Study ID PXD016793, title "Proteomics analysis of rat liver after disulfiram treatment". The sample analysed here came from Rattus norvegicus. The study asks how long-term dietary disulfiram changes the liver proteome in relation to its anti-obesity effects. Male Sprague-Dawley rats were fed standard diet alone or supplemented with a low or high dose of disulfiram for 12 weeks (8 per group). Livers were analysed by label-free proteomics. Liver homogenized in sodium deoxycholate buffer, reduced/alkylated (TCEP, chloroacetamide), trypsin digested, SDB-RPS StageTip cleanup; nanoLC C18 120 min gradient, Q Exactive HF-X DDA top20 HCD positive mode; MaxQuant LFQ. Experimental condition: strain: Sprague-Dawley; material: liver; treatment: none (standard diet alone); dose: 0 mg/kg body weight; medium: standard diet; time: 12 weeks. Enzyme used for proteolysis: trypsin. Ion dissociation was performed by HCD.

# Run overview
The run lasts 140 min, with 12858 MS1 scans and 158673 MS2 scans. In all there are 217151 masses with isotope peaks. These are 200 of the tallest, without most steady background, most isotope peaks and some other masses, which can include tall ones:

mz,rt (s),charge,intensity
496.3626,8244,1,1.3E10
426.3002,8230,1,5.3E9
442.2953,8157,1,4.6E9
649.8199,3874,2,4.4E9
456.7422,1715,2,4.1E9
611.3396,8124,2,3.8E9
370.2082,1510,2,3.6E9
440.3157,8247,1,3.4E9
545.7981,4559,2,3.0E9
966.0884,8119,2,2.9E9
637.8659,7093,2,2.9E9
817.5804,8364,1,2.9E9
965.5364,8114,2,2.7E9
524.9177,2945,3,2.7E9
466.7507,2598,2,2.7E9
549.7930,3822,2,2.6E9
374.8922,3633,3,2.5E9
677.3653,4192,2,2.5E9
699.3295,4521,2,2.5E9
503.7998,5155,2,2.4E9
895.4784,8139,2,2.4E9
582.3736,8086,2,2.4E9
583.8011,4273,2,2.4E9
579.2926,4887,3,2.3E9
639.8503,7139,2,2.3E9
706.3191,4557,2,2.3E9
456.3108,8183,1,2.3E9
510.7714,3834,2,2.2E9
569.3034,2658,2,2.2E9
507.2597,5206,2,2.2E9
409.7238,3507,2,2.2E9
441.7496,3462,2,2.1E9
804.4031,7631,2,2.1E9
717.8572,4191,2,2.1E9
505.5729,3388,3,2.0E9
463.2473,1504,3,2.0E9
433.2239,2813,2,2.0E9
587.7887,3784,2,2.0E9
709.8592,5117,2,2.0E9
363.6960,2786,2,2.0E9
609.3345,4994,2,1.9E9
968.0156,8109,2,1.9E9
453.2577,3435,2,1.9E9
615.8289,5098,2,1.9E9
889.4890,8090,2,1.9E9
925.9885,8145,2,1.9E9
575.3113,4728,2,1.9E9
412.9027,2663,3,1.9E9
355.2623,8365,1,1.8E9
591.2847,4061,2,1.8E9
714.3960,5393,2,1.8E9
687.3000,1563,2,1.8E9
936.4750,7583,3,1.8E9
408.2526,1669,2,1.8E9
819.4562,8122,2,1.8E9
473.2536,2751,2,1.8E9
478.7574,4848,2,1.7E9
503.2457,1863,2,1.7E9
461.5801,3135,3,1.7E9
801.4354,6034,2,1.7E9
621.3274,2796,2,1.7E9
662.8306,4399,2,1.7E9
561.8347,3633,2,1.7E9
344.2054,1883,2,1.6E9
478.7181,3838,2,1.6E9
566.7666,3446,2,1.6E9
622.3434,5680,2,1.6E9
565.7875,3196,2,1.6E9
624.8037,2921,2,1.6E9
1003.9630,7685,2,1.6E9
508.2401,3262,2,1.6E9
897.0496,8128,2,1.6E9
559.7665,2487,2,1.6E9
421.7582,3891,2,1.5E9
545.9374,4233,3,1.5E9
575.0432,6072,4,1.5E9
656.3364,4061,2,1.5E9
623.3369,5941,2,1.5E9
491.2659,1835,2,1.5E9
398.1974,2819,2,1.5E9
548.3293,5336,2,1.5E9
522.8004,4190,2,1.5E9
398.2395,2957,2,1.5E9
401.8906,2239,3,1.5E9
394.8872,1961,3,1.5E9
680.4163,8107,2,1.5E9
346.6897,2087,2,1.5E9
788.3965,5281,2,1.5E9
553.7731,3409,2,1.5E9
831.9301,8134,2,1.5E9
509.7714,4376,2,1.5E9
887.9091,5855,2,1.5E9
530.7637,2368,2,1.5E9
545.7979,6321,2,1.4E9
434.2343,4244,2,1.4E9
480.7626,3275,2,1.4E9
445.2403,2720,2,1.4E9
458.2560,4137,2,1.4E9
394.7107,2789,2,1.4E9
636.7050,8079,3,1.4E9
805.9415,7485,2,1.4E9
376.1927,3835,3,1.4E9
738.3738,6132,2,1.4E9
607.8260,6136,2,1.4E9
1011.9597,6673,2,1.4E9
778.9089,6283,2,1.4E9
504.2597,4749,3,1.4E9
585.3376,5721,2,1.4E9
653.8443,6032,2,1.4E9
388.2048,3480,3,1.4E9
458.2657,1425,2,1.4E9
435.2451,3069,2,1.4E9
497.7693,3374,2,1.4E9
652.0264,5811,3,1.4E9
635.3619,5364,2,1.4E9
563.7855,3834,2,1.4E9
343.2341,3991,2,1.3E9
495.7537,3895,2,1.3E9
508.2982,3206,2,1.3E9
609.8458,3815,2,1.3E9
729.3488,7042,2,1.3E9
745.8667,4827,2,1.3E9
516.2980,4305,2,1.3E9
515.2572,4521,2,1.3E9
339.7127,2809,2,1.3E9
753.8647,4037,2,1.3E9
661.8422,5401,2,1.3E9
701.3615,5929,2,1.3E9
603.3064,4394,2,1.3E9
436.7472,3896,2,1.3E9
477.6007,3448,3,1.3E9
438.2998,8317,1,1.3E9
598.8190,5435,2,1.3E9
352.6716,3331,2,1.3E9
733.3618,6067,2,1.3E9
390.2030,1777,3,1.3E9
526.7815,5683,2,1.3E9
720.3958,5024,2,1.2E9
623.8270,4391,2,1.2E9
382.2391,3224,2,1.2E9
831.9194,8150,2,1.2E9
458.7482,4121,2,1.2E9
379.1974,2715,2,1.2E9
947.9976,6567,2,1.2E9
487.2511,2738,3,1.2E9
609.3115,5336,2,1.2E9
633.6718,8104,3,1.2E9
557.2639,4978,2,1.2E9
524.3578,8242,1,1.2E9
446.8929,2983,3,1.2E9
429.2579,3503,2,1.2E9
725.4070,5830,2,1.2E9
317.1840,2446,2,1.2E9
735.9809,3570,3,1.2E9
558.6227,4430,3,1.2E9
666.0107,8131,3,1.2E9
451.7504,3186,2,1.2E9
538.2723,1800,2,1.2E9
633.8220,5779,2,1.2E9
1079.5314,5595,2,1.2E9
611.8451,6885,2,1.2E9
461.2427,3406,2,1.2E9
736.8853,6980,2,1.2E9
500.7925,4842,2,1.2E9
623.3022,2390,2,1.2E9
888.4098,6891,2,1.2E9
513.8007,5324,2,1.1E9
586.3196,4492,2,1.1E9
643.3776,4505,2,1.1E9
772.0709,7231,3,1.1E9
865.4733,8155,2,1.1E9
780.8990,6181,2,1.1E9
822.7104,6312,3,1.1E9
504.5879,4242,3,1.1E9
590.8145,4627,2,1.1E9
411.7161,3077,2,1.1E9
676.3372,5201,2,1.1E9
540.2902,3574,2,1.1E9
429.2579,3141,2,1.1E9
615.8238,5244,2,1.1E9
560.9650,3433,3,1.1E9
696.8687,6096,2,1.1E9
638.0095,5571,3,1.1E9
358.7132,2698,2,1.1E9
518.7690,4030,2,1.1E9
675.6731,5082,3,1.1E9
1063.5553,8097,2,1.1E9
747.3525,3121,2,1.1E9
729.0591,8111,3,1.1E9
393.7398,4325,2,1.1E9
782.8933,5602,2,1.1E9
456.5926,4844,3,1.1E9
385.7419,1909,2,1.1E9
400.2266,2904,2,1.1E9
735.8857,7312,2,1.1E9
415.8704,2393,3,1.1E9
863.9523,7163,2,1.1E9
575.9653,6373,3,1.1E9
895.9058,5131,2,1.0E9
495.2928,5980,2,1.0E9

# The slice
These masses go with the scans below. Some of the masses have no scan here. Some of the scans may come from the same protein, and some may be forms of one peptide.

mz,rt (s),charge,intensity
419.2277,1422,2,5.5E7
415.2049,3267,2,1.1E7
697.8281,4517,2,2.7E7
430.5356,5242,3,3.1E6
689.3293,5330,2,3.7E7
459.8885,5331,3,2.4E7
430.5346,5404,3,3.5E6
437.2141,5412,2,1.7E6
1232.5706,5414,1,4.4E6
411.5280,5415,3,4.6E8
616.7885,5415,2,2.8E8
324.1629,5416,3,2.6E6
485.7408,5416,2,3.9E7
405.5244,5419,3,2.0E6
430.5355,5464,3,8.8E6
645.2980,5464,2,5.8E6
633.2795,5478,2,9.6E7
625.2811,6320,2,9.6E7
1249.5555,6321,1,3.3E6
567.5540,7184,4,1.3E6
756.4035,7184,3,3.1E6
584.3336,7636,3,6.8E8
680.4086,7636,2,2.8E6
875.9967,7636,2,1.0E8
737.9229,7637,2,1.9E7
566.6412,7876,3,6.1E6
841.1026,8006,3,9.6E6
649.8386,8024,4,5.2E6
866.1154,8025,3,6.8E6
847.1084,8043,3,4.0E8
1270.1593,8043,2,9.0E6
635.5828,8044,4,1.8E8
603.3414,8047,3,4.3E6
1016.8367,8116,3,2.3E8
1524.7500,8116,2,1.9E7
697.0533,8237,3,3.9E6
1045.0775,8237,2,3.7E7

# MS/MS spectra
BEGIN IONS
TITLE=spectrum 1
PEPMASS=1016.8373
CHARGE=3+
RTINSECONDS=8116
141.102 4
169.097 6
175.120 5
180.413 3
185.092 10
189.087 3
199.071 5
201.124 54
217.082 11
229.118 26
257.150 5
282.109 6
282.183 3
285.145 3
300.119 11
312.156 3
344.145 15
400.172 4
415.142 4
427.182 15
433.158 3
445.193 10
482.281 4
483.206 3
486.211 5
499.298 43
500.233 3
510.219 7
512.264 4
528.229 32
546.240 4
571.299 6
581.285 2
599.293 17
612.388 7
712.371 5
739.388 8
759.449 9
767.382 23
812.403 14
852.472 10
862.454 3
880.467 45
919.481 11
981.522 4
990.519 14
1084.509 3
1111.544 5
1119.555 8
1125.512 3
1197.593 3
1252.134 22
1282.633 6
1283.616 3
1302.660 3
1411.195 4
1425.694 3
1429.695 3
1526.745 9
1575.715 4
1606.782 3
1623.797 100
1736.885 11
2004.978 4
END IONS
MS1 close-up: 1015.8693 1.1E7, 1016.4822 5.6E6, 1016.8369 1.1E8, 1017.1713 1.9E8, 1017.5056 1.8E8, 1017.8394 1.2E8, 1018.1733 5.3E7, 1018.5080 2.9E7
Possible peptides:
- DIDTTPAISGFGHLPPFYEAC(+57.02)FIPVQR | 0.99
From: Cytochrome P450 2C11 (Cyp2c11, P08683)
Ions assigned: 141.102 int PA-CO, 169.097 int PA, 175.120 y1+, 189.087 int DT-CO, 199.071 int DT-H2O, 201.124 a2+, 217.082 int DT, 229.118 b2+, 282.183 int PAI, 344.145 b3+, 427.182 b4-H2O+, 445.193 b4+, 499.298 y4+, 528.229 b5-H2O+, 546.240 b5+, 612.388 y5+, 759.449 y6+, 812.403 y13++, 919.481 y7+, 990.519 y8+, 1111.544 y19++, 1119.555 y9+, 1252.134 y22++, 1282.633 y10+, 1302.660 y23++, 1425.694 b14+, 1429.695 y11+, 1526.745 y12+, 1606.782 y13-NH3+, 1623.797 y13+, 1736.885 y14+

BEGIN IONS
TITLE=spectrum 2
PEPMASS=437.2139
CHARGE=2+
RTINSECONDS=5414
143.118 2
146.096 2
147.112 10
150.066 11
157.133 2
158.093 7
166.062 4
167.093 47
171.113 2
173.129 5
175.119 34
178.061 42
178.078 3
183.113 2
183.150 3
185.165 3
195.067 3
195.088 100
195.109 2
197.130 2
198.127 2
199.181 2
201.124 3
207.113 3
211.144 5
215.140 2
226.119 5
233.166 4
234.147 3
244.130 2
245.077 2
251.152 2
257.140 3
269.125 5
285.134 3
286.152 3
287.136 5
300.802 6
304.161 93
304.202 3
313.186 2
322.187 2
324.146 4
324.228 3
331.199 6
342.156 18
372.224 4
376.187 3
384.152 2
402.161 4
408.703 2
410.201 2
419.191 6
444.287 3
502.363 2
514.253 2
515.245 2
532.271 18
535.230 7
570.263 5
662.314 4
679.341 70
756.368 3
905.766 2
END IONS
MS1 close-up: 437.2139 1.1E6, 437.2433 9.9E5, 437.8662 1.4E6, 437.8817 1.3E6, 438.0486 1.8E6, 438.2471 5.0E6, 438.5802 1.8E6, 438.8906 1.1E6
Possible peptides:
- GHFLDER | 0.99
From: Cytochrome P450 2C11 (Cyp2c11, P08683)
Ions assigned: 158.093 y1-NH3+, 167.093 a2+, 175.119 y1+, 195.088 b2+, 245.077 int DE, 257.140 int HF-CO, 285.134 int HF, 286.152 y2-H2O+, 287.136 y2-NH3+, 304.161 y2+, 324.146 b3-H2O+, 342.156 b3+, 376.187 int FLD, 402.161 y3-NH3+, 408.703 y6++, 419.191 y3+, 515.245 y4-NH3+, 532.271 y4+, 570.263 b5+, 662.314 y5-NH3+, 679.341 y5+

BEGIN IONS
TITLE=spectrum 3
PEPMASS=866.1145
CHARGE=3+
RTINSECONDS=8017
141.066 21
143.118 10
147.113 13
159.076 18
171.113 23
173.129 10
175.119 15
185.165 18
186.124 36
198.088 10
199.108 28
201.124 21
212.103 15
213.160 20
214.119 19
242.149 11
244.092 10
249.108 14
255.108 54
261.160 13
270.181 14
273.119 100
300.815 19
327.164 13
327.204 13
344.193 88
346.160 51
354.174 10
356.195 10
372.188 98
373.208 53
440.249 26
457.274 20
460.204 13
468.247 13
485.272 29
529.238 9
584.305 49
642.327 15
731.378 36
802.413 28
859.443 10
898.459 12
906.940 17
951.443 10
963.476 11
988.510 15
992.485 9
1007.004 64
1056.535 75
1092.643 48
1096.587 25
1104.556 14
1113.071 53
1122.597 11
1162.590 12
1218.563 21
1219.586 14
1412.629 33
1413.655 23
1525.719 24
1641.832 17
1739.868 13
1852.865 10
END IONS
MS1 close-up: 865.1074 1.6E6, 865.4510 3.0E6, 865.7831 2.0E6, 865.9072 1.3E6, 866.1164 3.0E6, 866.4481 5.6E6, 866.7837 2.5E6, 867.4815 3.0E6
Possible peptides:
- GTNVIVSLSSILH(+57.02)DDKEFPNPEK | 0.90
From: Cytochrome P450 2C11 (Cyp2c11, P08683)
Ions assigned: 141.066 b2-H2O+, 147.113 y1+, 159.076 b2+, 173.129 int SL-CO, 185.165 int VI-CO, 186.124 int NV-CO, 201.124 int SL, 212.103 int PN, 213.160 int VI, 214.119 int NV, 255.108 b3-H2O+, 273.119 b3+, 327.204 int NVI, 344.193 a4+, 354.174 b4-H2O+, 372.188 b4+, 373.208 y3+, 457.274 a5+, 468.247 b5-NH3+, 485.272 b5+, 584.305 y5+, 731.378 y6+, 906.940 y15++, 963.476 y16++, 988.510 y8+, 1056.535 y18++, 1104.556 y19-NH3++, 1113.071 y19++, 1218.563 y10+, 1412.629 y11+, 1525.719 y12+

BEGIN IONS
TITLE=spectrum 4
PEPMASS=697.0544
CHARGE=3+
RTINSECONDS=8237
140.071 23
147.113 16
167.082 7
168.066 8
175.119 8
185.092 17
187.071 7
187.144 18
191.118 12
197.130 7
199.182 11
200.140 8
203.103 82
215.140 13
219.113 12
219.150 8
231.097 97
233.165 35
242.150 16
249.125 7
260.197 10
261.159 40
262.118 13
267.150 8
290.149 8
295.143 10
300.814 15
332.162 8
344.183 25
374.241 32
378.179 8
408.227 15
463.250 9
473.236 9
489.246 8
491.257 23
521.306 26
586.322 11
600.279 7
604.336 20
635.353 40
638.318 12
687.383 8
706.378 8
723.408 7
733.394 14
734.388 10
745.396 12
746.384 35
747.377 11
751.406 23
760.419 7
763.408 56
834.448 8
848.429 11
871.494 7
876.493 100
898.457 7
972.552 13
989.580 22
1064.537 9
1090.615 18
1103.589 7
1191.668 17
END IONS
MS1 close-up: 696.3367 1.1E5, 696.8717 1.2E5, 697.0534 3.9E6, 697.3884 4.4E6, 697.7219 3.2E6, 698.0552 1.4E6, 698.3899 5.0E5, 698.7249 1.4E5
Possible peptides:
- TELFLFFTTILQNFNLK | 0.99
From: Cytochrome P450 2C11 (Cyp2c11, P08683)
Ions assigned: 147.113 y1+, 187.144 int TI-CO, 197.130 int TI-H2O, 203.103 a2+, 215.140 int TI, 231.097 b2+, 242.150 int LQ, 249.125 int FT, 260.197 y2+, 261.159 y4++, 262.118 int NF, 267.150 int FF-CO, 295.143 int FF, 344.183 b3+, 374.241 y3+, 408.227 int FLF, 473.236 b4-H2O+, 489.246 int NFNL, 491.257 b4+, 521.306 y4+, 586.322 b5-H2O+, 604.336 b5+, 635.353 y5+, 723.408 a6+, 733.394 b6-H2O+, 746.384 y6-NH3+, 751.406 b6+, 763.408 y6+, 876.493 y7+, 898.457 b7+, 972.552 y8-NH3+, 989.580 y8+, 1090.615 y9+, 1191.668 y10+

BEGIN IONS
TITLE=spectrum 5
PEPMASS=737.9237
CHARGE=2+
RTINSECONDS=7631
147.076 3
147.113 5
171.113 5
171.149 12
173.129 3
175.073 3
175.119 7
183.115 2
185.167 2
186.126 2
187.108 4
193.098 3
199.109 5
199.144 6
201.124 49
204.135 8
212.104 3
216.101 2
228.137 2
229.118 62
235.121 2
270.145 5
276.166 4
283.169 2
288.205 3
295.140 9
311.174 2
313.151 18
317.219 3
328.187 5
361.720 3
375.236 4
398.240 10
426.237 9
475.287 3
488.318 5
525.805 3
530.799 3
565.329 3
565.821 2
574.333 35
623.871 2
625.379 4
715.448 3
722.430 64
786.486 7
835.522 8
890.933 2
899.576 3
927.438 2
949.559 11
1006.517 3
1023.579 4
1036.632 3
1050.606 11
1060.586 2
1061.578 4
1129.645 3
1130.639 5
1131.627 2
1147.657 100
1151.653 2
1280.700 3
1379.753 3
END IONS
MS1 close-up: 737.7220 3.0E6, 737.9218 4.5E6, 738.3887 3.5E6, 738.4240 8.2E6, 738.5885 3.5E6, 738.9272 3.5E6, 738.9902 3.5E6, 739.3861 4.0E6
Possible peptides:
- DLVPTNLPHLVTR | 0.99
From: Cytochrome P450 2C11 (Cyp2c11, P08683)
Ions assigned: 171.113 int PT-CO, 175.119 y1+, 199.109 int PT, 201.124 a2+, 228.137 int NL, 229.118 b2+, 235.121 int PH, 276.166 y2+, 295.140 int PTN-H2O, 313.151 int PTN, 328.187 b3+, 361.720 y6++, 375.236 y3+, 426.237 int PTNL, 475.287 y8++, 488.318 y4+, 525.805 y9++, 565.329 y10-H2O++, 565.821 y10-NH3++, 574.333 y10++, 623.871 y11++, 625.379 y5+, 722.430 y6+, 835.522 y7+, 949.559 y8+, 1050.606 y9+, 1129.645 y10-H2O+, 1130.639 y10-NH3+, 1147.657 y10+

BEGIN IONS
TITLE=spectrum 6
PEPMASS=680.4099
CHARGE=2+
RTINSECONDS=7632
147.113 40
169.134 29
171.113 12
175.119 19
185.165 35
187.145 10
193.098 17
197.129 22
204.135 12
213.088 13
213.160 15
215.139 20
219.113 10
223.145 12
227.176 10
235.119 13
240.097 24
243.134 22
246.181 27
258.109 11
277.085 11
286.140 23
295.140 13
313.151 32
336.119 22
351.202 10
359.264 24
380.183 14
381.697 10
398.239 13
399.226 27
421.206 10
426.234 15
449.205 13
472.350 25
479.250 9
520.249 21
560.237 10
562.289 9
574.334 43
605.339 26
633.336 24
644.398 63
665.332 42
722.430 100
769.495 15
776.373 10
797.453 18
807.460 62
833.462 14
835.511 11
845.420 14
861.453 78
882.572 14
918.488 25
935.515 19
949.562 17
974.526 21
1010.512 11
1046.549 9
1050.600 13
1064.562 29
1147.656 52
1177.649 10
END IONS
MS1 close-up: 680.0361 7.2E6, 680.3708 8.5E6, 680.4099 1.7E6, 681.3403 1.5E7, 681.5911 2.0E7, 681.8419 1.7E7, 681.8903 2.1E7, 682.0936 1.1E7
Compared with scan 5, this peptide measures about 115.03 Da lighter. The two peak together, so the shorter may have broken off the longer in the ion source. Recurring here: scan 5's y1+, y6+, y7+, y8+, y9+, y10+ and y10++. Moved by the same mass: that scan's b3+ to 213.160 (b2+ here).
Possible peptides:
- LVPTNLPHLVTR | 0.99
From: Cytochrome P450 2C11 (Cyp2c11, P08683)
Ions assigned: 175.119 y1+, 185.165 a2+, 213.160 b2+, 295.140 int PTN-H2O, 313.151 int PTN, 426.234 int PTNL, 574.334 y10++, 722.430 y6+, 835.511 y7+, 949.562 y8+, 1050.600 y9+, 1147.656 y10+

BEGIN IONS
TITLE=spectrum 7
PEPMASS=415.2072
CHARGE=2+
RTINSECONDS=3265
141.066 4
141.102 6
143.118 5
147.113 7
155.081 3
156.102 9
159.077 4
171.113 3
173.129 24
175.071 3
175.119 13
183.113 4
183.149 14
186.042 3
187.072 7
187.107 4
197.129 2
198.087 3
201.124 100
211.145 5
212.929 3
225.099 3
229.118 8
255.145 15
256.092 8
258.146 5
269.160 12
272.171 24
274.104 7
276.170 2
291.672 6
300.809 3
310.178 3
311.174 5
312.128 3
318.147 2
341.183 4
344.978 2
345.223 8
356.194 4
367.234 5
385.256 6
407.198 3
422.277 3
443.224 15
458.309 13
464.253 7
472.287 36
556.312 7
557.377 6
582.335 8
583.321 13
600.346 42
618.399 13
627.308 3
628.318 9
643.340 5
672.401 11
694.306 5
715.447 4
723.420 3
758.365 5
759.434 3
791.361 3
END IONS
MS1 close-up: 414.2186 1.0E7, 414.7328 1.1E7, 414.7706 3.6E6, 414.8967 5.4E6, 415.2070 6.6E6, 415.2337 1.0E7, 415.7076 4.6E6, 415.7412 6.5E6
Possible peptides:
- ADSLSSHL | 0.90
From: Cytochrome P450 2C11 (Cyp2c11, P08683)
Ions assigned: 159.077 a2+, 187.072 b2+, 256.092 b3-H2O+, 269.160 y2+, 274.104 b3+, 356.194 y3+, 443.224 y4+, 556.312 y5+, 643.340 y6+, 758.365 y7+

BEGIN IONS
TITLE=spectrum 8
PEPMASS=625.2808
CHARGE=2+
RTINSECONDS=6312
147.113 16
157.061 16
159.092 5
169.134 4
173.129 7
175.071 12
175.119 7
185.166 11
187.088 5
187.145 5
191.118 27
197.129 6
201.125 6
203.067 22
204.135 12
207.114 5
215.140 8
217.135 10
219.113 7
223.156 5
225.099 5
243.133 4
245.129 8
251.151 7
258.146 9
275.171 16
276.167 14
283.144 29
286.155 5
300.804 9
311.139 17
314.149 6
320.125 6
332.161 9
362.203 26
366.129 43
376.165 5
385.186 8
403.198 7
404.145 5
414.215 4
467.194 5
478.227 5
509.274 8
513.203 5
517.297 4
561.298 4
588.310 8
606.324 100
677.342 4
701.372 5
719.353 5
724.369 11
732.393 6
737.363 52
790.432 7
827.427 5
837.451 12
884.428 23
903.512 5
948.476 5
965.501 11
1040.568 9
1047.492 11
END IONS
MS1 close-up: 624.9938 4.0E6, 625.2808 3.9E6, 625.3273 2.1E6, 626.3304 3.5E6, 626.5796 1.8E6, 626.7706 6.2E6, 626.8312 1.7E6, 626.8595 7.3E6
Possible peptides:
- SDYFMPFSAGK | 0.99
From: Cytochrome P450 2C11 (Cyp2c11, P08683) (or a close relative)
Ions assigned: 147.113 y1+, 175.071 a2+, 203.067 b2+, 204.135 y2+, 217.135 int PF-CO, 245.129 int PF, 258.146 y3-NH3+, 275.171 y3+, 283.144 int YF-CO, 311.139 int YF, 314.149 int PFS-H2O, 332.161 int PFS, 362.203 y4+, 366.129 b3+, 376.165 int FMP, 403.198 int PFSA, 509.274 y5+, 513.203 b4+, 588.310 y6-H2O+, 606.324 y6+, 719.353 y7-H2O+, 737.363 y7+, 884.428 y8+, 1047.492 y9+
Probable co-eluting peptide: VWQLYIGDTR [z=2] - 175.119 y1+, 276.167 y2+, 286.155 b2+, 414.215 b3+, 561.298 y5+, 837.451 y7+, 965.501 y8+

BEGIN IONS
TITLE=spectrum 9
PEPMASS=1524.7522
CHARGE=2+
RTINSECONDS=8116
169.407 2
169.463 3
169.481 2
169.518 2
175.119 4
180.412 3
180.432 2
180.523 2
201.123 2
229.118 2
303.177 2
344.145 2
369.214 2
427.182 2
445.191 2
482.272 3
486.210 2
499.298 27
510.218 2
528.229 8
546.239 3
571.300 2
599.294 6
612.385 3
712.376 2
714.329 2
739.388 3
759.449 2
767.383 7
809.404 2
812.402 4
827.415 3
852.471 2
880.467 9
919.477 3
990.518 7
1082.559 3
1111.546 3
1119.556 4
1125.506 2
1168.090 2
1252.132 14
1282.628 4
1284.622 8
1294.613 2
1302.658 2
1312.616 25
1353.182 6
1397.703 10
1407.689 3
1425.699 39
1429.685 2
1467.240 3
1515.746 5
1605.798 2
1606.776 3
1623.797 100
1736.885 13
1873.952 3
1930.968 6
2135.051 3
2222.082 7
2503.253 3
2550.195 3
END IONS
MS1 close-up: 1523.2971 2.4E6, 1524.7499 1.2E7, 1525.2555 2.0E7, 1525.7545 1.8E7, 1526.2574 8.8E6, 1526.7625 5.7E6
Same neutral mass as scan 1, at another charge and at about the same time. Shared peaks include that scan's y10+, y11+, y13+, y13++, y14+, y19++, y22++ and y23++.
Possible peptides:
- DIDTTPAISGFGHLPPFYEAC(+57.02)FIPVQR | 0.99
From: Cytochrome P450 2C11 (Cyp2c11, P08683)
Ions assigned: 175.119 y1+, 201.123 a2+, 229.118 b2+, 303.177 y2+, 344.145 b3+, 369.214 int PAIS, 427.182 b4-H2O+, 445.191 b4+, 482.272 y4-NH3+, 499.298 y4+, 528.229 b5-H2O+, 546.239 b5+, 612.385 y5+, 714.329 b7+, 759.449 y6+, 809.404 b8-H2O+, 812.402 y13++, 827.415 b8+, 919.477 y7+, 990.518 y8+, 1111.546 y19++, 1119.556 y9+, 1168.090 y20++, 1252.132 y22++, 1282.628 y10+, 1284.622 a13+, 1294.613 b13-H2O+, 1302.658 y23++, 1312.616 b13+, 1353.182 y24++, 1397.703 a14+, 1407.689 b14-H2O+, 1425.699 b14+, 1429.685 y11+, 1467.240 y26++, 1515.746 precursor-H2O++, 1605.798 y13-H2O+, 1606.776 y13-NH3+, 1623.797 y13+, 1736.885 y14+, 1873.952 y15+, 1930.968 y16+, 2135.051 y18+, 2222.082 y19+, 2503.253 y22+, 2550.195 b23+

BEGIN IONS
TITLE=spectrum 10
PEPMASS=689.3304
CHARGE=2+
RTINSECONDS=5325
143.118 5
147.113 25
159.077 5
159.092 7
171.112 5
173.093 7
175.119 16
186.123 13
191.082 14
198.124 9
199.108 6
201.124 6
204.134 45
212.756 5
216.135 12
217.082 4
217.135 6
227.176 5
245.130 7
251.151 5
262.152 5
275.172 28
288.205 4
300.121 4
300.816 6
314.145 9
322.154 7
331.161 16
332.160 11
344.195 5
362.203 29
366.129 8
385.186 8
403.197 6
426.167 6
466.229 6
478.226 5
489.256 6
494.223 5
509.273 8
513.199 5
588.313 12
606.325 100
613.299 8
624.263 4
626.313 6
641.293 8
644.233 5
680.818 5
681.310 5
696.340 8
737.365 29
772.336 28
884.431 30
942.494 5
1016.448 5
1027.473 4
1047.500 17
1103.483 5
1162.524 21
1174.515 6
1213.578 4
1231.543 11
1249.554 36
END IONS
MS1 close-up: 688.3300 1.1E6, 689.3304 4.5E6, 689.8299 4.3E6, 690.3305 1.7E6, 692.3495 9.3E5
Relative to scan 8, this peptide measures about 128.10 Da heavier. Shared peaks include that scan's y2+, y3+, y4+, y5+, y6+, y7+, y8+ and y9+. Moved by the same mass: scan 8's b2+ to 331.161 (b3+ here), b3+ to 494.223 (b4+ here), b4+ to 641.293 (b5+ here).
Possible peptides:
- KSDYFMPFSAGK | 0.99
From: Cytochrome P450 2C11 (Cyp2c11, P08683) (or a close relative)
Ions assigned: 147.113 y1+, 159.077 int SA, 186.123 y2-H2O+, 198.124 b2-H2O+, 199.108 b2-NH3+, 204.134 y2+, 216.135 b2+, 217.135 int PF-CO, 245.130 int PF, 275.172 y3+, 331.161 b3+, 332.160 int PFS, 344.195 y4-H2O+, 362.203 y4+, 366.129 int SDY, 403.197 int PFSA, 426.167 int DYF, 466.229 a4+, 494.223 b4+, 509.273 y5+, 513.199 int SDYF, 588.313 y6-H2O+, 606.325 y6+, 613.299 a5+, 624.263 b5-NH3+, 641.293 b5+, 680.818 precursor-NH3++, 737.365 y7+, 772.336 b6+, 884.431 y8+, 1016.448 b8+, 1047.500 y9+, 1103.483 b9+, 1162.524 y10+, 1174.515 b10+, 1231.543 b11+, 1249.554 y11+

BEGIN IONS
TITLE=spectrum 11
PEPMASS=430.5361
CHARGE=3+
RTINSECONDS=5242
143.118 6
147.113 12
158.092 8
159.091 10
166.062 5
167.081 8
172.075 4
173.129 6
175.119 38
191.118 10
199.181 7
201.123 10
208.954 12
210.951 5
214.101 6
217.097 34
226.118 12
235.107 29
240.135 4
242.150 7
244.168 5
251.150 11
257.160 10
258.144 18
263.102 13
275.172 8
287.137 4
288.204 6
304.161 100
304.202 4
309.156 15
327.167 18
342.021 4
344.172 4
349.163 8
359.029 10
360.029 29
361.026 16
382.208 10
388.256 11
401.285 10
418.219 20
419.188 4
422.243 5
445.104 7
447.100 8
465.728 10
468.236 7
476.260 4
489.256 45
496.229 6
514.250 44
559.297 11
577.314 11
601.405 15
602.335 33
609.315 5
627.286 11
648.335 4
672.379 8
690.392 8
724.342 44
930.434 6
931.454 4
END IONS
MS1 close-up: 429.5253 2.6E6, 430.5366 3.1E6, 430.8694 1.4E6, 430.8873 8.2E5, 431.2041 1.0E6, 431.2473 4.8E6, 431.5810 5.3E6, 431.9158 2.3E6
Compared with scan 2, this peptide measures about 416.17 Da heavier. The peaks in common include scan 2's y1+, y2+ and y3+.
Possible peptides:
- FDPGH(+57.02)FLDER | 0.70
- something unlisted | 0.30
From: Cytochrome P450 2C11 (Cyp2c11, P08683), if the peptide is right
Ions assigned: 158.092 y1-NH3+, 175.119 y1+, 235.107 a2+, 263.102 b2+, 287.137 y2-NH3+, 304.161 y2+, 349.163 int PGH(+57.02), 419.188 y3+, 465.728 y7++, 496.229 int PGH(+57.02)F, 514.250 y8++, 609.315 int PGH(+57.02)FL, 724.342 int PGH(+57.02)FLD, 930.434 y7+

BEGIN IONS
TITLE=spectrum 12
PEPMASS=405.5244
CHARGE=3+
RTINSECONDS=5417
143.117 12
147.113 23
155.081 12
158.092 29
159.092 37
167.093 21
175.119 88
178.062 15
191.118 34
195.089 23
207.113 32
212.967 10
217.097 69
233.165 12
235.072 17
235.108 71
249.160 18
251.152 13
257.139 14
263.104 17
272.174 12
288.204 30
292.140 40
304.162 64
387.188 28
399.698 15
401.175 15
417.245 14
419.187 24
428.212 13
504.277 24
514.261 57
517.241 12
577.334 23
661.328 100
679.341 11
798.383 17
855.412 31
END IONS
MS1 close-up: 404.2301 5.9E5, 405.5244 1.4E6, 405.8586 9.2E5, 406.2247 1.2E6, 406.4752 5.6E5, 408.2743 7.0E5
Possible peptides: no peptide assigned

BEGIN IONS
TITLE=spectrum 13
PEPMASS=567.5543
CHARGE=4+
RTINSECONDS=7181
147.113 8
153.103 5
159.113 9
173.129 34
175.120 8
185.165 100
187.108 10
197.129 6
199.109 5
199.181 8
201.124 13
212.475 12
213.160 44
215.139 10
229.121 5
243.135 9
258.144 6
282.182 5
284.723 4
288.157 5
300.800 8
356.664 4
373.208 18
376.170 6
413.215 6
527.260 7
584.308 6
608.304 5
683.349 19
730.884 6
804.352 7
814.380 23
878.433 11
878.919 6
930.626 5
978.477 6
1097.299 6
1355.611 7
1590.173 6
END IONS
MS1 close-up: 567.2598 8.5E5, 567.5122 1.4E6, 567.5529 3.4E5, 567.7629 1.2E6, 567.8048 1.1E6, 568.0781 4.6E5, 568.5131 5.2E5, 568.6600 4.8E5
Relative to scan 3, the neutral mass is about 329.13 Da lighter. The peaks in common include that scan's y1+, y3+ and y5+.
Possible peptides:
- VIVSLSSILHDDKEFPNPEK | 0.90
From: Cytochrome P450 2C11 (Cyp2c11, P08683)
Ions assigned: 147.113 y1+, 173.129 int SL-CO, 185.165 a2+, 187.108 y3++, 201.124 int SL, 213.160 b2+, 258.144 y2-H2O+, 288.157 int SLS, 373.208 y3+, 584.308 y5+, 878.433 y15++, 1355.611 y11+

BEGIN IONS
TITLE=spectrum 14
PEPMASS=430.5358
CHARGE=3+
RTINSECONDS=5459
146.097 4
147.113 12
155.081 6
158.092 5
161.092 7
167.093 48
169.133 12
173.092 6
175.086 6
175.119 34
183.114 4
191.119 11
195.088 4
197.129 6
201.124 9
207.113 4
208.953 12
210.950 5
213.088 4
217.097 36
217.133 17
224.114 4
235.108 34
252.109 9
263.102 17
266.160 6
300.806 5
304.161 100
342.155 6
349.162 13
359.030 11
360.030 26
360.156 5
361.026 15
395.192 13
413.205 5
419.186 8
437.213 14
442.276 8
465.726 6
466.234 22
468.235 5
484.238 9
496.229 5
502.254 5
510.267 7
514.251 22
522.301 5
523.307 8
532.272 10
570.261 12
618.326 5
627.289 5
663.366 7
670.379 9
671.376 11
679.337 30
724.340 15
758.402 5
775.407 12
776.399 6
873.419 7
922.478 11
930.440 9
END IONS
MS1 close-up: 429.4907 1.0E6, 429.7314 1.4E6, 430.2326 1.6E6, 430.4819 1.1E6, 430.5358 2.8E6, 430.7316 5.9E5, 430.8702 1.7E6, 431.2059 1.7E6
Against scan 2, this peptide measures about 416.17 Da heavier. Shared peaks include scan 2's y1+, y2+, y3+, y4+ and y5+.
Possible peptides:
- FDPGH(+57.02)FLDER | 0.90
From: Cytochrome P450 2C11 (Cyp2c11, P08683)
Ions assigned: 158.092 y1-NH3+, 175.119 y1+, 235.108 a2+, 263.102 b2+, 304.161 y2+, 349.162 int PGH(+57.02), 360.156 b3+, 419.186 y3+, 437.213 y6++, 465.726 y7++, 496.229 int PGH(+57.02)F, 514.251 y8++, 532.272 y4+, 679.337 y5+, 724.340 int PGH(+57.02)FLD, 873.419 y6+, 930.440 y7+

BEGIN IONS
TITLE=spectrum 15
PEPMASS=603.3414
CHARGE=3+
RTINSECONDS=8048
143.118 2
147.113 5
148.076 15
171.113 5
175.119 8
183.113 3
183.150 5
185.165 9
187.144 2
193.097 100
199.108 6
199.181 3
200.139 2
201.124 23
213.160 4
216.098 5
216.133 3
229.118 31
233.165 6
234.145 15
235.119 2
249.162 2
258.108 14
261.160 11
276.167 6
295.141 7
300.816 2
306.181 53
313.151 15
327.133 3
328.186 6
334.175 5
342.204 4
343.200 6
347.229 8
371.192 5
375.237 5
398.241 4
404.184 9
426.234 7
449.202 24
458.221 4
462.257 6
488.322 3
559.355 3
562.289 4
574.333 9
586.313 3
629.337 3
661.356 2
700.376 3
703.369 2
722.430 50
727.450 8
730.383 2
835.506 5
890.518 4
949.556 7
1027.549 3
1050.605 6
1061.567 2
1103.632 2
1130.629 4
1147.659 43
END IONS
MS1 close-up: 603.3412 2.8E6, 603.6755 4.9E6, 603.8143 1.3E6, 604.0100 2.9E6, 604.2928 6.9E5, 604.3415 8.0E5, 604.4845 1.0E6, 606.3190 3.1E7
Against scan 5, the neutral mass is about 333.17 Da heavier. Shared peaks include scan 5's y3+, y4+, y6+, y7+, y8+, y9+, y10+ and y10++. Shifted by that mass: scan 5's b2+ to 562.289 (b4+ here), b3+ to 661.356 (b5+ here).
Possible peptides:
- (+57.02)-YIDLVPTNLPHLVTR | 0.70
- something unlisted | 0.30
From: Cytochrome P450 2C11 (Cyp2c11, P08683), if the peptide is right
Ions assigned: 171.113 int PT-CO, 175.119 y1+, 183.113 int VT-H2O, 185.165 int LV-CO, 193.097 a1+, 199.108 int PT, 201.124 int VT, 213.160 int LV, 216.098 int TN, 229.118 int ID, 235.119 int PH, 276.167 y2+, 295.141 int PTN-H2O, 306.181 a2+, 313.151 int PTN, 328.186 int DLV, 334.175 b2+, 342.204 int IDL, 375.237 y3+, 426.234 int PTNL, 449.202 b3+, 488.322 y4+, 562.289 b4+, 574.333 y10++, 661.356 b5+, 722.430 y6+, 835.506 y7+, 949.556 y8+, 1050.605 y9+, 1130.629 y10-NH3+, 1147.659 y10+

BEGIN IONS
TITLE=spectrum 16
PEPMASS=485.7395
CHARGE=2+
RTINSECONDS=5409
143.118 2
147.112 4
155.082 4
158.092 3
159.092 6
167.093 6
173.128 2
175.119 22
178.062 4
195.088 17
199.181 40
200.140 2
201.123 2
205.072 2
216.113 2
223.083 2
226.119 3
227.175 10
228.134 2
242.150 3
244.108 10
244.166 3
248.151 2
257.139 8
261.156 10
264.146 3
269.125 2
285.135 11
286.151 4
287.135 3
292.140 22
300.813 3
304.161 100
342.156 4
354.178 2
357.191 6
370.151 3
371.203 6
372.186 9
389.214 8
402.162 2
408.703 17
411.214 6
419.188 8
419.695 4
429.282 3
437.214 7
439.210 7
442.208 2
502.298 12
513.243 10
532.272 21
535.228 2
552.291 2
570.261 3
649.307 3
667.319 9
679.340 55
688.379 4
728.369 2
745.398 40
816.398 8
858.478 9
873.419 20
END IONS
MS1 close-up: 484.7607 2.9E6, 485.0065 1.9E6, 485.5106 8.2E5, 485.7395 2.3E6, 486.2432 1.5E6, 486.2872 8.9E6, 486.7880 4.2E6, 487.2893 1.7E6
Relative to scan 2, the neutral mass is about 97.05 Da heavier. Shared peaks include scan 2's y1+, y2+, y3+, y4+, y5+ and y6++. Shifted by that mass: scan 2's b2+ to 292.140 (b3+ here), b3+ to 439.210 (b4+ here), b5+ to 667.319 (b6+ here).
Possible peptides:
- PGHFLDER | 0.99
From: Cytochrome P450 2C11 (Cyp2c11, P08683)
Ions assigned: 155.082 b2+, 158.092 y1-NH3+, 167.093 int GH-CO, 175.119 y1+, 195.088 int GH, 257.139 int HF-CO, 264.146 a3+, 285.135 int HF, 286.151 y2-H2O+, 287.135 y2-NH3+, 292.140 b3+, 304.161 y2+, 342.156 int GHF, 402.162 y3-NH3+, 408.703 y6++, 411.214 a4+, 419.188 y3+, 437.214 y7++, 439.210 b4+, 513.243 int HFLD, 532.272 y4+, 552.291 b5+, 649.307 b6-H2O+, 667.319 b6+, 679.340 y5+, 816.398 y6+, 873.419 y7+

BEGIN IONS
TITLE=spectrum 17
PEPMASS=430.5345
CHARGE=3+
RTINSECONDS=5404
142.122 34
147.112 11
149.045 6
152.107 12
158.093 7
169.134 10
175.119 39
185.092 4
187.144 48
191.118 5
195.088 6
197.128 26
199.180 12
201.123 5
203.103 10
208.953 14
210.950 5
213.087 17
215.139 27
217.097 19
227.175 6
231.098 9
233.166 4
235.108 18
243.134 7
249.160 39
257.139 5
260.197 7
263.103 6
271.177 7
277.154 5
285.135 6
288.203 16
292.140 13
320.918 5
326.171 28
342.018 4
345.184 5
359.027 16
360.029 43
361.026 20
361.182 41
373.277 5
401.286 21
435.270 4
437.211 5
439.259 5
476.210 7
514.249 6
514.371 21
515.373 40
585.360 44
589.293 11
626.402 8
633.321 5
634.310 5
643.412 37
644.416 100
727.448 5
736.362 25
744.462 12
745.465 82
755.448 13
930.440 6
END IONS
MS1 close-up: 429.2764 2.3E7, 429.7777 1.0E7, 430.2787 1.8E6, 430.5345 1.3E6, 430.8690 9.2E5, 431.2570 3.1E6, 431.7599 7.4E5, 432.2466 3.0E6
Same precursor as scan 14. A modification may sit on another residue here, which would move the fragments between the two sites. Shared peaks include that scan's b2+, y1+, y6++, y7+ and y8++.
Possible peptides:
- FDPGHFLDE(+57.02)R | 0.90
From: Cytochrome P450 2C11 (Cyp2c11, P08683)
Ions assigned: 158.093 y1-NH3+, 175.119 y1+, 235.108 a2+, 263.103 b2+, 361.182 y2+, 437.211 y6++, 476.210 y3+, 514.249 y8++, 589.293 y4+, 736.362 y5+, 930.440 y7+

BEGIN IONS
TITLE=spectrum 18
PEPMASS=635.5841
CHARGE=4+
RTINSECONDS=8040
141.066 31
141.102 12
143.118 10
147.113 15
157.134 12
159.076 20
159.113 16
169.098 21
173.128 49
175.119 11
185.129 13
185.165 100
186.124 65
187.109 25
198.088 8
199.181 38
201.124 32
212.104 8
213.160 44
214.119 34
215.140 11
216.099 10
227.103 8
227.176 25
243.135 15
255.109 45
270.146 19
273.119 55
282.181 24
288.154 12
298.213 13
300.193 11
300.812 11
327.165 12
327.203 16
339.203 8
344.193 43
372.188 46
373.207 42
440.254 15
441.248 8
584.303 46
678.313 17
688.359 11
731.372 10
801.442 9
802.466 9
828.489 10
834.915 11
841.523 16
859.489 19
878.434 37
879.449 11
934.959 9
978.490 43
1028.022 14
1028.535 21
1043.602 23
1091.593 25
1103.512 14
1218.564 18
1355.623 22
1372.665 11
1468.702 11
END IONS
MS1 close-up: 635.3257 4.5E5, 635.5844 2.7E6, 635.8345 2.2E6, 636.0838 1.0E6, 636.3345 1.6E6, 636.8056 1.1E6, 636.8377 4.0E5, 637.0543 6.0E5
Compared with scan 3, the neutral mass is about 57.01 Da lighter. The peaks in common include that scan's b2+, b3+, b4+, y1+, y3+, y5+, y6+ and y10+. Moved by the same mass, divided by the ion's charge: that scan's y11+ to 1355.623, y12+ to 1468.702, y15++ to 878.434, y18++ to 1028.022.
Possible peptides:
- GTNVIVSLSSILHDDKEFPNPEK | 0.99
From: Cytochrome P450 2C11 (Cyp2c11, P08683)
Ions assigned: 141.066 b2-H2O+, 147.113 y1+, 159.076 b2+, 187.109 y3++, 255.109 b3-H2O+, 270.146 int SLS-H2O, 273.119 b3+, 282.181 int IVS-H2O, 288.154 int SLS, 300.193 int IVS, 327.203 int NVI, 344.193 a4+, 372.188 b4+, 373.207 y3+, 584.303 y5+, 678.313 y11++, 731.372 y6+, 834.915 y14++, 878.434 y15++, 1028.022 y18++, 1218.564 y10+, 1355.623 y11+, 1468.702 y12+

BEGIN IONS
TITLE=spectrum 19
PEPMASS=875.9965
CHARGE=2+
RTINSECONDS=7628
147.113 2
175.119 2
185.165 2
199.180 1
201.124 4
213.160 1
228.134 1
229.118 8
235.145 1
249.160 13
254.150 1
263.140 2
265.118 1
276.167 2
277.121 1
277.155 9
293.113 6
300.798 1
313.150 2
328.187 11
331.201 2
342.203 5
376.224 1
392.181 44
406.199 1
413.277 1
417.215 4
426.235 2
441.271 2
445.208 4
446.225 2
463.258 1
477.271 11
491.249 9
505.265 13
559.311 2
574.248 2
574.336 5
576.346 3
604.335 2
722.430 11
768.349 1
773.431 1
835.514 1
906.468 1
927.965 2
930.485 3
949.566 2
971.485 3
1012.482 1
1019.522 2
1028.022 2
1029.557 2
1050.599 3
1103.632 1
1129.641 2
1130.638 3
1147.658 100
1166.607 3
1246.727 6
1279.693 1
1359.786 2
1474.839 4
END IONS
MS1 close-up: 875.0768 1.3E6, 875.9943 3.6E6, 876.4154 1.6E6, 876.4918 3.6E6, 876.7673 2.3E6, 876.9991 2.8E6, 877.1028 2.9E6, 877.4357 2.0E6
Against scan 5, this peptide measures about 276.15 Da heavier. The two peak together, so the shorter may have broken off the longer in the ion source. Shared peaks include scan 5's y1+, y2+, y6+, y7+, y8+, y9+, y10+ and y10++. Moved by the same mass: scan 5's b2+ to 505.265 (b4+ here), b3+ to 604.335 (b5+ here).
Possible peptides:
- YIDLVPTNLPHLVTR | 0.99
From: Cytochrome P450 2C11 (Cyp2c11, P08683)
Ions assigned: 175.119 y1+, 185.165 int LV-CO, 201.124 int VT, 213.160 int LV, 228.134 int NL, 229.118 int ID, 249.160 a2+, 276.167 y2+, 277.155 b2+, 313.150 int PTN, 328.187 int DLV, 342.203 int IDL, 392.181 b3+, 426.235 int PTNL, 441.271 int IDLV, 477.271 a4+, 505.265 b4+, 574.336 y10++, 604.335 b5+, 722.430 y6+, 835.514 y7+, 949.566 y8+, 1029.557 b9+, 1050.599 y9+, 1129.641 y10-H2O+, 1130.638 y10-NH3+, 1147.658 y10+, 1246.727 y11+, 1474.839 y13+

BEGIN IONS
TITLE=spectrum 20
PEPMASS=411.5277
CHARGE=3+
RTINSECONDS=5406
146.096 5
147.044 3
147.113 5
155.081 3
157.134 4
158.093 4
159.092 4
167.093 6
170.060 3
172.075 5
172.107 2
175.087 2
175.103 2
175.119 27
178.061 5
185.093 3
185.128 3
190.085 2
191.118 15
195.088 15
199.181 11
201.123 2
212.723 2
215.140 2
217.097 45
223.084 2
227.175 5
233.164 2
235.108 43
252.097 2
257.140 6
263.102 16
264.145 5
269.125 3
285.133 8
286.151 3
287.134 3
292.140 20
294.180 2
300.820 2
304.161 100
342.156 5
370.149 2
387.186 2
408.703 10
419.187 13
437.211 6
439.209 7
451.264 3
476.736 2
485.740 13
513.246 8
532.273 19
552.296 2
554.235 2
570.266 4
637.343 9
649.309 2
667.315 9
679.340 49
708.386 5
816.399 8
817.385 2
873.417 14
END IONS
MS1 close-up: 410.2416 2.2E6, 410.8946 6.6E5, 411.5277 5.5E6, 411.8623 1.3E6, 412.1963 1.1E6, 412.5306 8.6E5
Compared with scan 17, this peptide measures about 57.02 Da lighter. Recurring here: scan 17's b2+ and y1+. Shifted by that mass, divided by the ion's charge: scan 17's y2+ to 304.161, y3+ to 419.187, y4+ to 532.273, y5+ to 679.340, y6++ to 408.703.
Possible peptides:
- FDPGHFLDER | 0.99
From: Cytochrome P450 2C11 (Cyp2c11, P08683)
Ions assigned: 155.081 int PG, 158.093 y1-NH3+, 167.093 int GH-CO, 175.119 y1+, 195.088 int GH, 235.108 a2+, 257.140 int HF-CO, 263.102 b2+, 285.133 int HF, 286.151 y2-H2O+, 287.134 y2-NH3+, 292.140 int PGH, 304.161 y2+, 342.156 int GHF, 408.703 y6++, 419.187 y3+, 437.211 y7++, 439.209 int PGHF, 476.736 y8-H2O++, 485.740 y8++, 513.246 int HFLD, 532.273 y4+, 552.296 int PGHFL, 554.235 b5+, 667.315 int PGHFLD, 679.340 y5+, 816.399 y6+, 873.417 y7+

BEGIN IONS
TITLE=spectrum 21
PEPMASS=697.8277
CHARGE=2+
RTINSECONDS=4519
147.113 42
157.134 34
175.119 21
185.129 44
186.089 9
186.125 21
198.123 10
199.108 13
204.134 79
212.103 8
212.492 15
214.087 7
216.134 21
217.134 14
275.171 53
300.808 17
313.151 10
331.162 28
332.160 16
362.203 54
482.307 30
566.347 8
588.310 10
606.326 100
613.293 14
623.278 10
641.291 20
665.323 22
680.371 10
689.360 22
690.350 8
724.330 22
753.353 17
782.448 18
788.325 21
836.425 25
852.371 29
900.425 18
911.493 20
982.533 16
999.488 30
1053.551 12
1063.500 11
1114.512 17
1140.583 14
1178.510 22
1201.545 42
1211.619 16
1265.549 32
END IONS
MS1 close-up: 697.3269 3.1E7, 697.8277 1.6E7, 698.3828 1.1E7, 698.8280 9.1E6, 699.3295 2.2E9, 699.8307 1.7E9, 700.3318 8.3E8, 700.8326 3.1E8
Possible peptides:
- KSDYFM(+15.99)PFSAGK selected as M+1 | 0.99
From: Cytochrome P450 2C11 (Cyp2c11, P08683) (or a close relative)
Ions assigned: 147.113 y1+, 186.125 y2-H2O+, 198.123 b2-H2O+, 199.108 b2-NH3+, 204.134 y2+, 216.134 b2+, 275.171 y3+, 313.151 b3-H2O+, 331.162 b3+, 332.160 int PFS, 362.203 y4+, 588.310 y6-H2O+, 606.326 y6+, 613.293 a5+, 623.278 b5-H2O+, 641.291 b5+, 665.323 precursor-CH4SO++, 689.360 y7-CH4SO+, 724.330 b6-CH4SO+, 753.353 y7+, 788.325 b6+, 836.425 y8-CH4SO+, 900.425 y8+, 999.488 y9-CH4SO+, 1063.500 y9+, 1178.510 y10+, 1201.545 y11-CH4SO+, 1265.549 y11+

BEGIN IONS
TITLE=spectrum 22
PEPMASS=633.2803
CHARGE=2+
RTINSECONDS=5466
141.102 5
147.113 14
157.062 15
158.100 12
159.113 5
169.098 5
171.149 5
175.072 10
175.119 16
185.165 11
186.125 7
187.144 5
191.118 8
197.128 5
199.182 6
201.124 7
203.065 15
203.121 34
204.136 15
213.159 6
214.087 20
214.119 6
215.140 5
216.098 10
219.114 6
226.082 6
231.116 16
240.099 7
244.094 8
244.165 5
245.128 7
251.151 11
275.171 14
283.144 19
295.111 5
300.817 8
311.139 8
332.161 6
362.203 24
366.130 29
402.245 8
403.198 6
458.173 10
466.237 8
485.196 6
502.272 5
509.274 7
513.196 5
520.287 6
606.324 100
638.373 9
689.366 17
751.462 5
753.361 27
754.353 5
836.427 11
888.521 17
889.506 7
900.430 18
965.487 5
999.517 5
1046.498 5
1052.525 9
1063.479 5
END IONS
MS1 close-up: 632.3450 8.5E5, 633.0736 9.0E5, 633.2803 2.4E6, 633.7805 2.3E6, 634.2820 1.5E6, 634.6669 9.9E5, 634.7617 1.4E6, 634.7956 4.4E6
Compared with scan 8, this peptide measures about 16.00 Da heavier. Recurring here: that scan's b3+, b4+, y1+, y2+, y3+, y4+, y5+ and y6+. Moved by the same mass: that scan's y7+ to 753.361, y8+ to 900.430, y9+ to 1063.479.
Possible peptides:
- SDYFM(+15.99)PFSAGK | 0.99
From: Cytochrome P450 2C11 (Cyp2c11, P08683) (or a close relative)
Ions assigned: 147.113 y1+, 175.072 a2+, 186.125 y2-H2O+, 203.065 b2+, 204.136 y2+, 216.098 int SAG, 275.171 y3+, 332.161 int PFS, 362.203 y4+, 366.130 b3+, 403.198 int PFSA, 458.173 int YFM(+15.99), 509.274 y5+, 513.196 b4+, 606.324 y6+, 689.366 y7-CH4SO+, 753.361 y7+, 836.427 y8-CH4SO+, 900.430 y8+, 1063.479 y9+

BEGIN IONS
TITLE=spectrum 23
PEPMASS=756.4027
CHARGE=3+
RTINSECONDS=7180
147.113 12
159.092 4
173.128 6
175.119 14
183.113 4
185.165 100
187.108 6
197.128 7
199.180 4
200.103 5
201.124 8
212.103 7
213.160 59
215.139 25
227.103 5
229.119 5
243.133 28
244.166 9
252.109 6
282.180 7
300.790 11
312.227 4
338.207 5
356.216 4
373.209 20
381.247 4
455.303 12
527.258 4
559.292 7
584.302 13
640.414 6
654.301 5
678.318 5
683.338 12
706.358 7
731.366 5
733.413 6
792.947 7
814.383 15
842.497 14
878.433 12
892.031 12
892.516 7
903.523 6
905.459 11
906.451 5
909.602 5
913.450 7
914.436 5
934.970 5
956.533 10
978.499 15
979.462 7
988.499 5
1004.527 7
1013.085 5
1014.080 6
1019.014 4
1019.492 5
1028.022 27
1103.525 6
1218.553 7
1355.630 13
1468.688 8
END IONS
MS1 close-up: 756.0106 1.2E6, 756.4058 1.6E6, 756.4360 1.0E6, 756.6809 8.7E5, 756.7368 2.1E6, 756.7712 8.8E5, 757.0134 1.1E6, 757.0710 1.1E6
Same neutral mass as scan 13, at another charge and at about the same time. Recurring here: scan 13's b2+, y1+, y3+, y3++, y5+, y11+ and y15++.
Possible peptides:
- VIVSLSSILHDDKEFPNPEK | 0.99
From: Cytochrome P450 2C11 (Cyp2c11, P08683)
Ions assigned: 147.113 y1+, 173.128 int SL-CO, 183.113 int SL-H2O, 185.165 a2+, 187.108 y3++, 201.124 int SL, 212.103 int PN, 213.160 b2+, 227.103 int PE, 312.227 b3+, 373.209 y3+, 381.247 b4-H2O+, 584.302 y5+, 678.318 y11++, 731.366 y6+, 878.433 y15++, 934.970 y16++, 978.499 y17++, 988.499 y8+, 1019.014 y18-H2O++, 1019.492 y18-NH3++, 1028.022 y18++, 1103.525 y9+, 1218.553 y10+, 1355.630 y11+, 1468.688 y12+

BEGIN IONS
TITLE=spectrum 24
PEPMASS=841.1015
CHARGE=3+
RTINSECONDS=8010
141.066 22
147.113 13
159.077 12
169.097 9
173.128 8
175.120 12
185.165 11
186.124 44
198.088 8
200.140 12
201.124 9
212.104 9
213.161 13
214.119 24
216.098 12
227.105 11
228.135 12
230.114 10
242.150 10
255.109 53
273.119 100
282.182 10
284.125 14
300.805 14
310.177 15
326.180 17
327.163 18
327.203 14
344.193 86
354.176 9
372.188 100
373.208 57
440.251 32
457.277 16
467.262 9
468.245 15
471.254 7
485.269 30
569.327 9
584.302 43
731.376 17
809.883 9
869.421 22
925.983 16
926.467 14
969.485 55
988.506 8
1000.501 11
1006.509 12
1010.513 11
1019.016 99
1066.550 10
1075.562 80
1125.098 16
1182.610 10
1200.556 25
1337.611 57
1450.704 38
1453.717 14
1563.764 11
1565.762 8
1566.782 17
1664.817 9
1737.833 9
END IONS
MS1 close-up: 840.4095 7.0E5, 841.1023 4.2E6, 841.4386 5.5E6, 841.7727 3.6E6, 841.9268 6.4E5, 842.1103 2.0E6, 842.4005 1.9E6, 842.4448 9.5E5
Possible peptides:
- GTNVIVSLSSILHD(-18.01)DKEFPNPEK | 0.45
- GTNVIVSLSSILHDD(-18.01)KEFPNPEK | 0.45
From: Cytochrome P450 2C11 (Cyp2c11, P08683)
Ions assigned (top candidate): 141.066 b2-H2O+, 147.113 y1+, 159.077 b2+, 173.128 int SL-CO, 185.165 int VI-CO, 186.124 int NV-CO, 198.088 int TN-H2O, 201.124 int SL, 212.104 int PN, 213.161 int VI, 214.119 int NV, 216.098 int TN, 227.105 int PE, 255.109 b3-H2O+, 273.119 b3+, 327.203 int NVI, 344.193 a4+, 354.176 b4-H2O+, 372.188 b4+, 373.208 y3+, 457.277 a5+, 467.262 b5-H2O+, 468.245 b5-NH3+, 485.269 b5+, 584.302 y5+, 731.376 y6+, 869.421 y15++, 925.983 y16++, 969.485 b18++, 988.506 y8+, 1010.513 y18-NH3++, 1019.016 y18++, 1066.550 b20-NH3++, 1075.562 y19++, 1125.098 y20++, 1200.556 y10+, 1337.611 y11+, 1450.704 y12+, 1563.764 y13+, 1737.833 y15+

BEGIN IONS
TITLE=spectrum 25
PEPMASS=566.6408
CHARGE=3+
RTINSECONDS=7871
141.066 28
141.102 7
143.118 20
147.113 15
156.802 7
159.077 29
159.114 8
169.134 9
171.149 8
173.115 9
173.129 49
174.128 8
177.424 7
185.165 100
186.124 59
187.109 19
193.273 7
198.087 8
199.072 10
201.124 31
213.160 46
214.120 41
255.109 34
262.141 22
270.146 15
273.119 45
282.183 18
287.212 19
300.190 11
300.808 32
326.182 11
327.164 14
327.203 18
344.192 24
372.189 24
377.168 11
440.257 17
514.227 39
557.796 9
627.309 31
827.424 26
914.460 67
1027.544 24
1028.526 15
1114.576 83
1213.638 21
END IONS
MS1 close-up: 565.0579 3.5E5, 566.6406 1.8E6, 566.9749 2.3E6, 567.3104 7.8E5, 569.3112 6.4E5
Compared with scan 18, this peptide measures about 841.41 Da lighter. Recurring here: that scan's b2+, b3+, b4+ and y1+. Moved by the same mass: that scan's y10+ to 377.168 (y3+ here), y11+ to 514.227 (y4+ here), y12+ to 627.309 (y5+ here).
Possible peptides:
- GTNVIVSLSSILHDDK | 0.99
From: Cytochrome P450 2C11 (Cyp2c11, P08683)
Ions assigned: 141.066 b2-H2O+, 147.113 y1+, 159.077 b2+, 159.114 int VS-CO, 173.129 int SL-CO, 185.165 int VI-CO, 186.124 int NV-CO, 187.109 int VS, 201.124 int SL, 213.160 int VI, 214.120 int NV, 255.109 b3-H2O+, 262.141 y2+, 273.119 b3+, 282.183 int IVS-H2O, 300.190 int IVS, 327.203 int NVI, 344.192 a4+, 372.189 b4+, 377.168 y3+, 514.227 y4+, 557.796 y10++, 627.309 y5+, 827.424 y7+, 914.460 y8+, 1027.544 y9+, 1114.576 y10+, 1213.638 y11+

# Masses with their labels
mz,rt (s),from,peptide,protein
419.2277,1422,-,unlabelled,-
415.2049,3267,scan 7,ADSLSSHL,Cyp2c11
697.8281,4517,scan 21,KSDYFM(+15.99)PFSAGK selected as M+1,Cyp2c11 (or a close relative)
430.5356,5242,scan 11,FDPGH(+57.02)FLDER (uncertain),"Cyp2c11, if the peptide is right"
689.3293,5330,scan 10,KSDYFMPFSAGK,Cyp2c11 (or a close relative)
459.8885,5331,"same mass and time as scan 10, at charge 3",KSDYFMPFSAGK,Cyp2c11 (or a close relative)
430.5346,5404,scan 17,FDPGHFLDE(+57.02)R,Cyp2c11
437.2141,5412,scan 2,GHFLDER,Cyp2c11
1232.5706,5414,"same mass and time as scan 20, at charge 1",FDPGHFLDER,Cyp2c11
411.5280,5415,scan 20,FDPGHFLDER,Cyp2c11
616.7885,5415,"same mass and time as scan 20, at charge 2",FDPGHFLDER,Cyp2c11
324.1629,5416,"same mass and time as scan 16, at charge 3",PGHFLDER,Cyp2c11
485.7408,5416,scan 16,PGHFLDER,Cyp2c11
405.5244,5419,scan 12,unlabelled,-
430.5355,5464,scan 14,FDPGH(+57.02)FLDER,Cyp2c11
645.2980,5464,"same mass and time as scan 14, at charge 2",FDPGH(+57.02)FLDER,Cyp2c11
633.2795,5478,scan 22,SDYFM(+15.99)PFSAGK,Cyp2c11 (or a close relative)
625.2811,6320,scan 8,SDYFMPFSAGK,Cyp2c11 (or a close relative)
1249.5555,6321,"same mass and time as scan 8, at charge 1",SDYFMPFSAGK,Cyp2c11 (or a close relative)
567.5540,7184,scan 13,VIVSLSSILHDDKEFPNPEK,Cyp2c11
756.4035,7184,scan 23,VIVSLSSILHDDKEFPNPEK,Cyp2c11
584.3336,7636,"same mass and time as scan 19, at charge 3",YIDLVPTNLPHLVTR,Cyp2c11
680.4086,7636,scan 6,LVPTNLPHLVTR,Cyp2c11
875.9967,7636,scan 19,YIDLVPTNLPHLVTR,Cyp2c11
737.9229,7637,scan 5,DLVPTNLPHLVTR,Cyp2c11
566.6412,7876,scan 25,GTNVIVSLSSILHDDK,Cyp2c11
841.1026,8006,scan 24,GTNVIVSLSSILHD(-18.01)DKEFPNPEK (site uncertain),Cyp2c11
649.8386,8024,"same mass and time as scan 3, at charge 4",GTNVIVSLSSILH(+57.02)DDKEFPNPEK,Cyp2c11
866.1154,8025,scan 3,GTNVIVSLSSILH(+57.02)DDKEFPNPEK,Cyp2c11
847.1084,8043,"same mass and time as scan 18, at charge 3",GTNVIVSLSSILHDDKEFPNPEK,Cyp2c11
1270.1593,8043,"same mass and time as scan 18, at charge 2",GTNVIVSLSSILHDDKEFPNPEK,Cyp2c11
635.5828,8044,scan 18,GTNVIVSLSSILHDDKEFPNPEK,Cyp2c11
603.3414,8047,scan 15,(+57.02)-YIDLVPTNLPHLVTR (uncertain),"Cyp2c11, if the peptide is right"
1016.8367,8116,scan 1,DIDTTPAISGFGHLPPFYEAC(+57.02)FIPVQR,Cyp2c11
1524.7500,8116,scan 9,DIDTTPAISGFGHLPPFYEAC(+57.02)FIPVQR,Cyp2c11
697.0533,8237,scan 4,TELFLFFTTILQNFNLK,Cyp2c11
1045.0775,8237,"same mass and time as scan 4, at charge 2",TELFLFFTTILQNFNLK,Cyp2c11

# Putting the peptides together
- Scans 1, 2, 3, 4, 5, 6, 7, 8, 9, 10, 13, 14, 16, 17, 18, 19, 20, 21, 22, 23, 24 and 25: 14 peptides of Cytochrome P450 2C11 (Cyp2c11, P08683). These scans cover residues 358-372, 384-416, 421-432, 443-459 and 466-500 of its 500 residues. 2 of the peptides could also come from a close relative. Scans 11 and 15 may belong here too.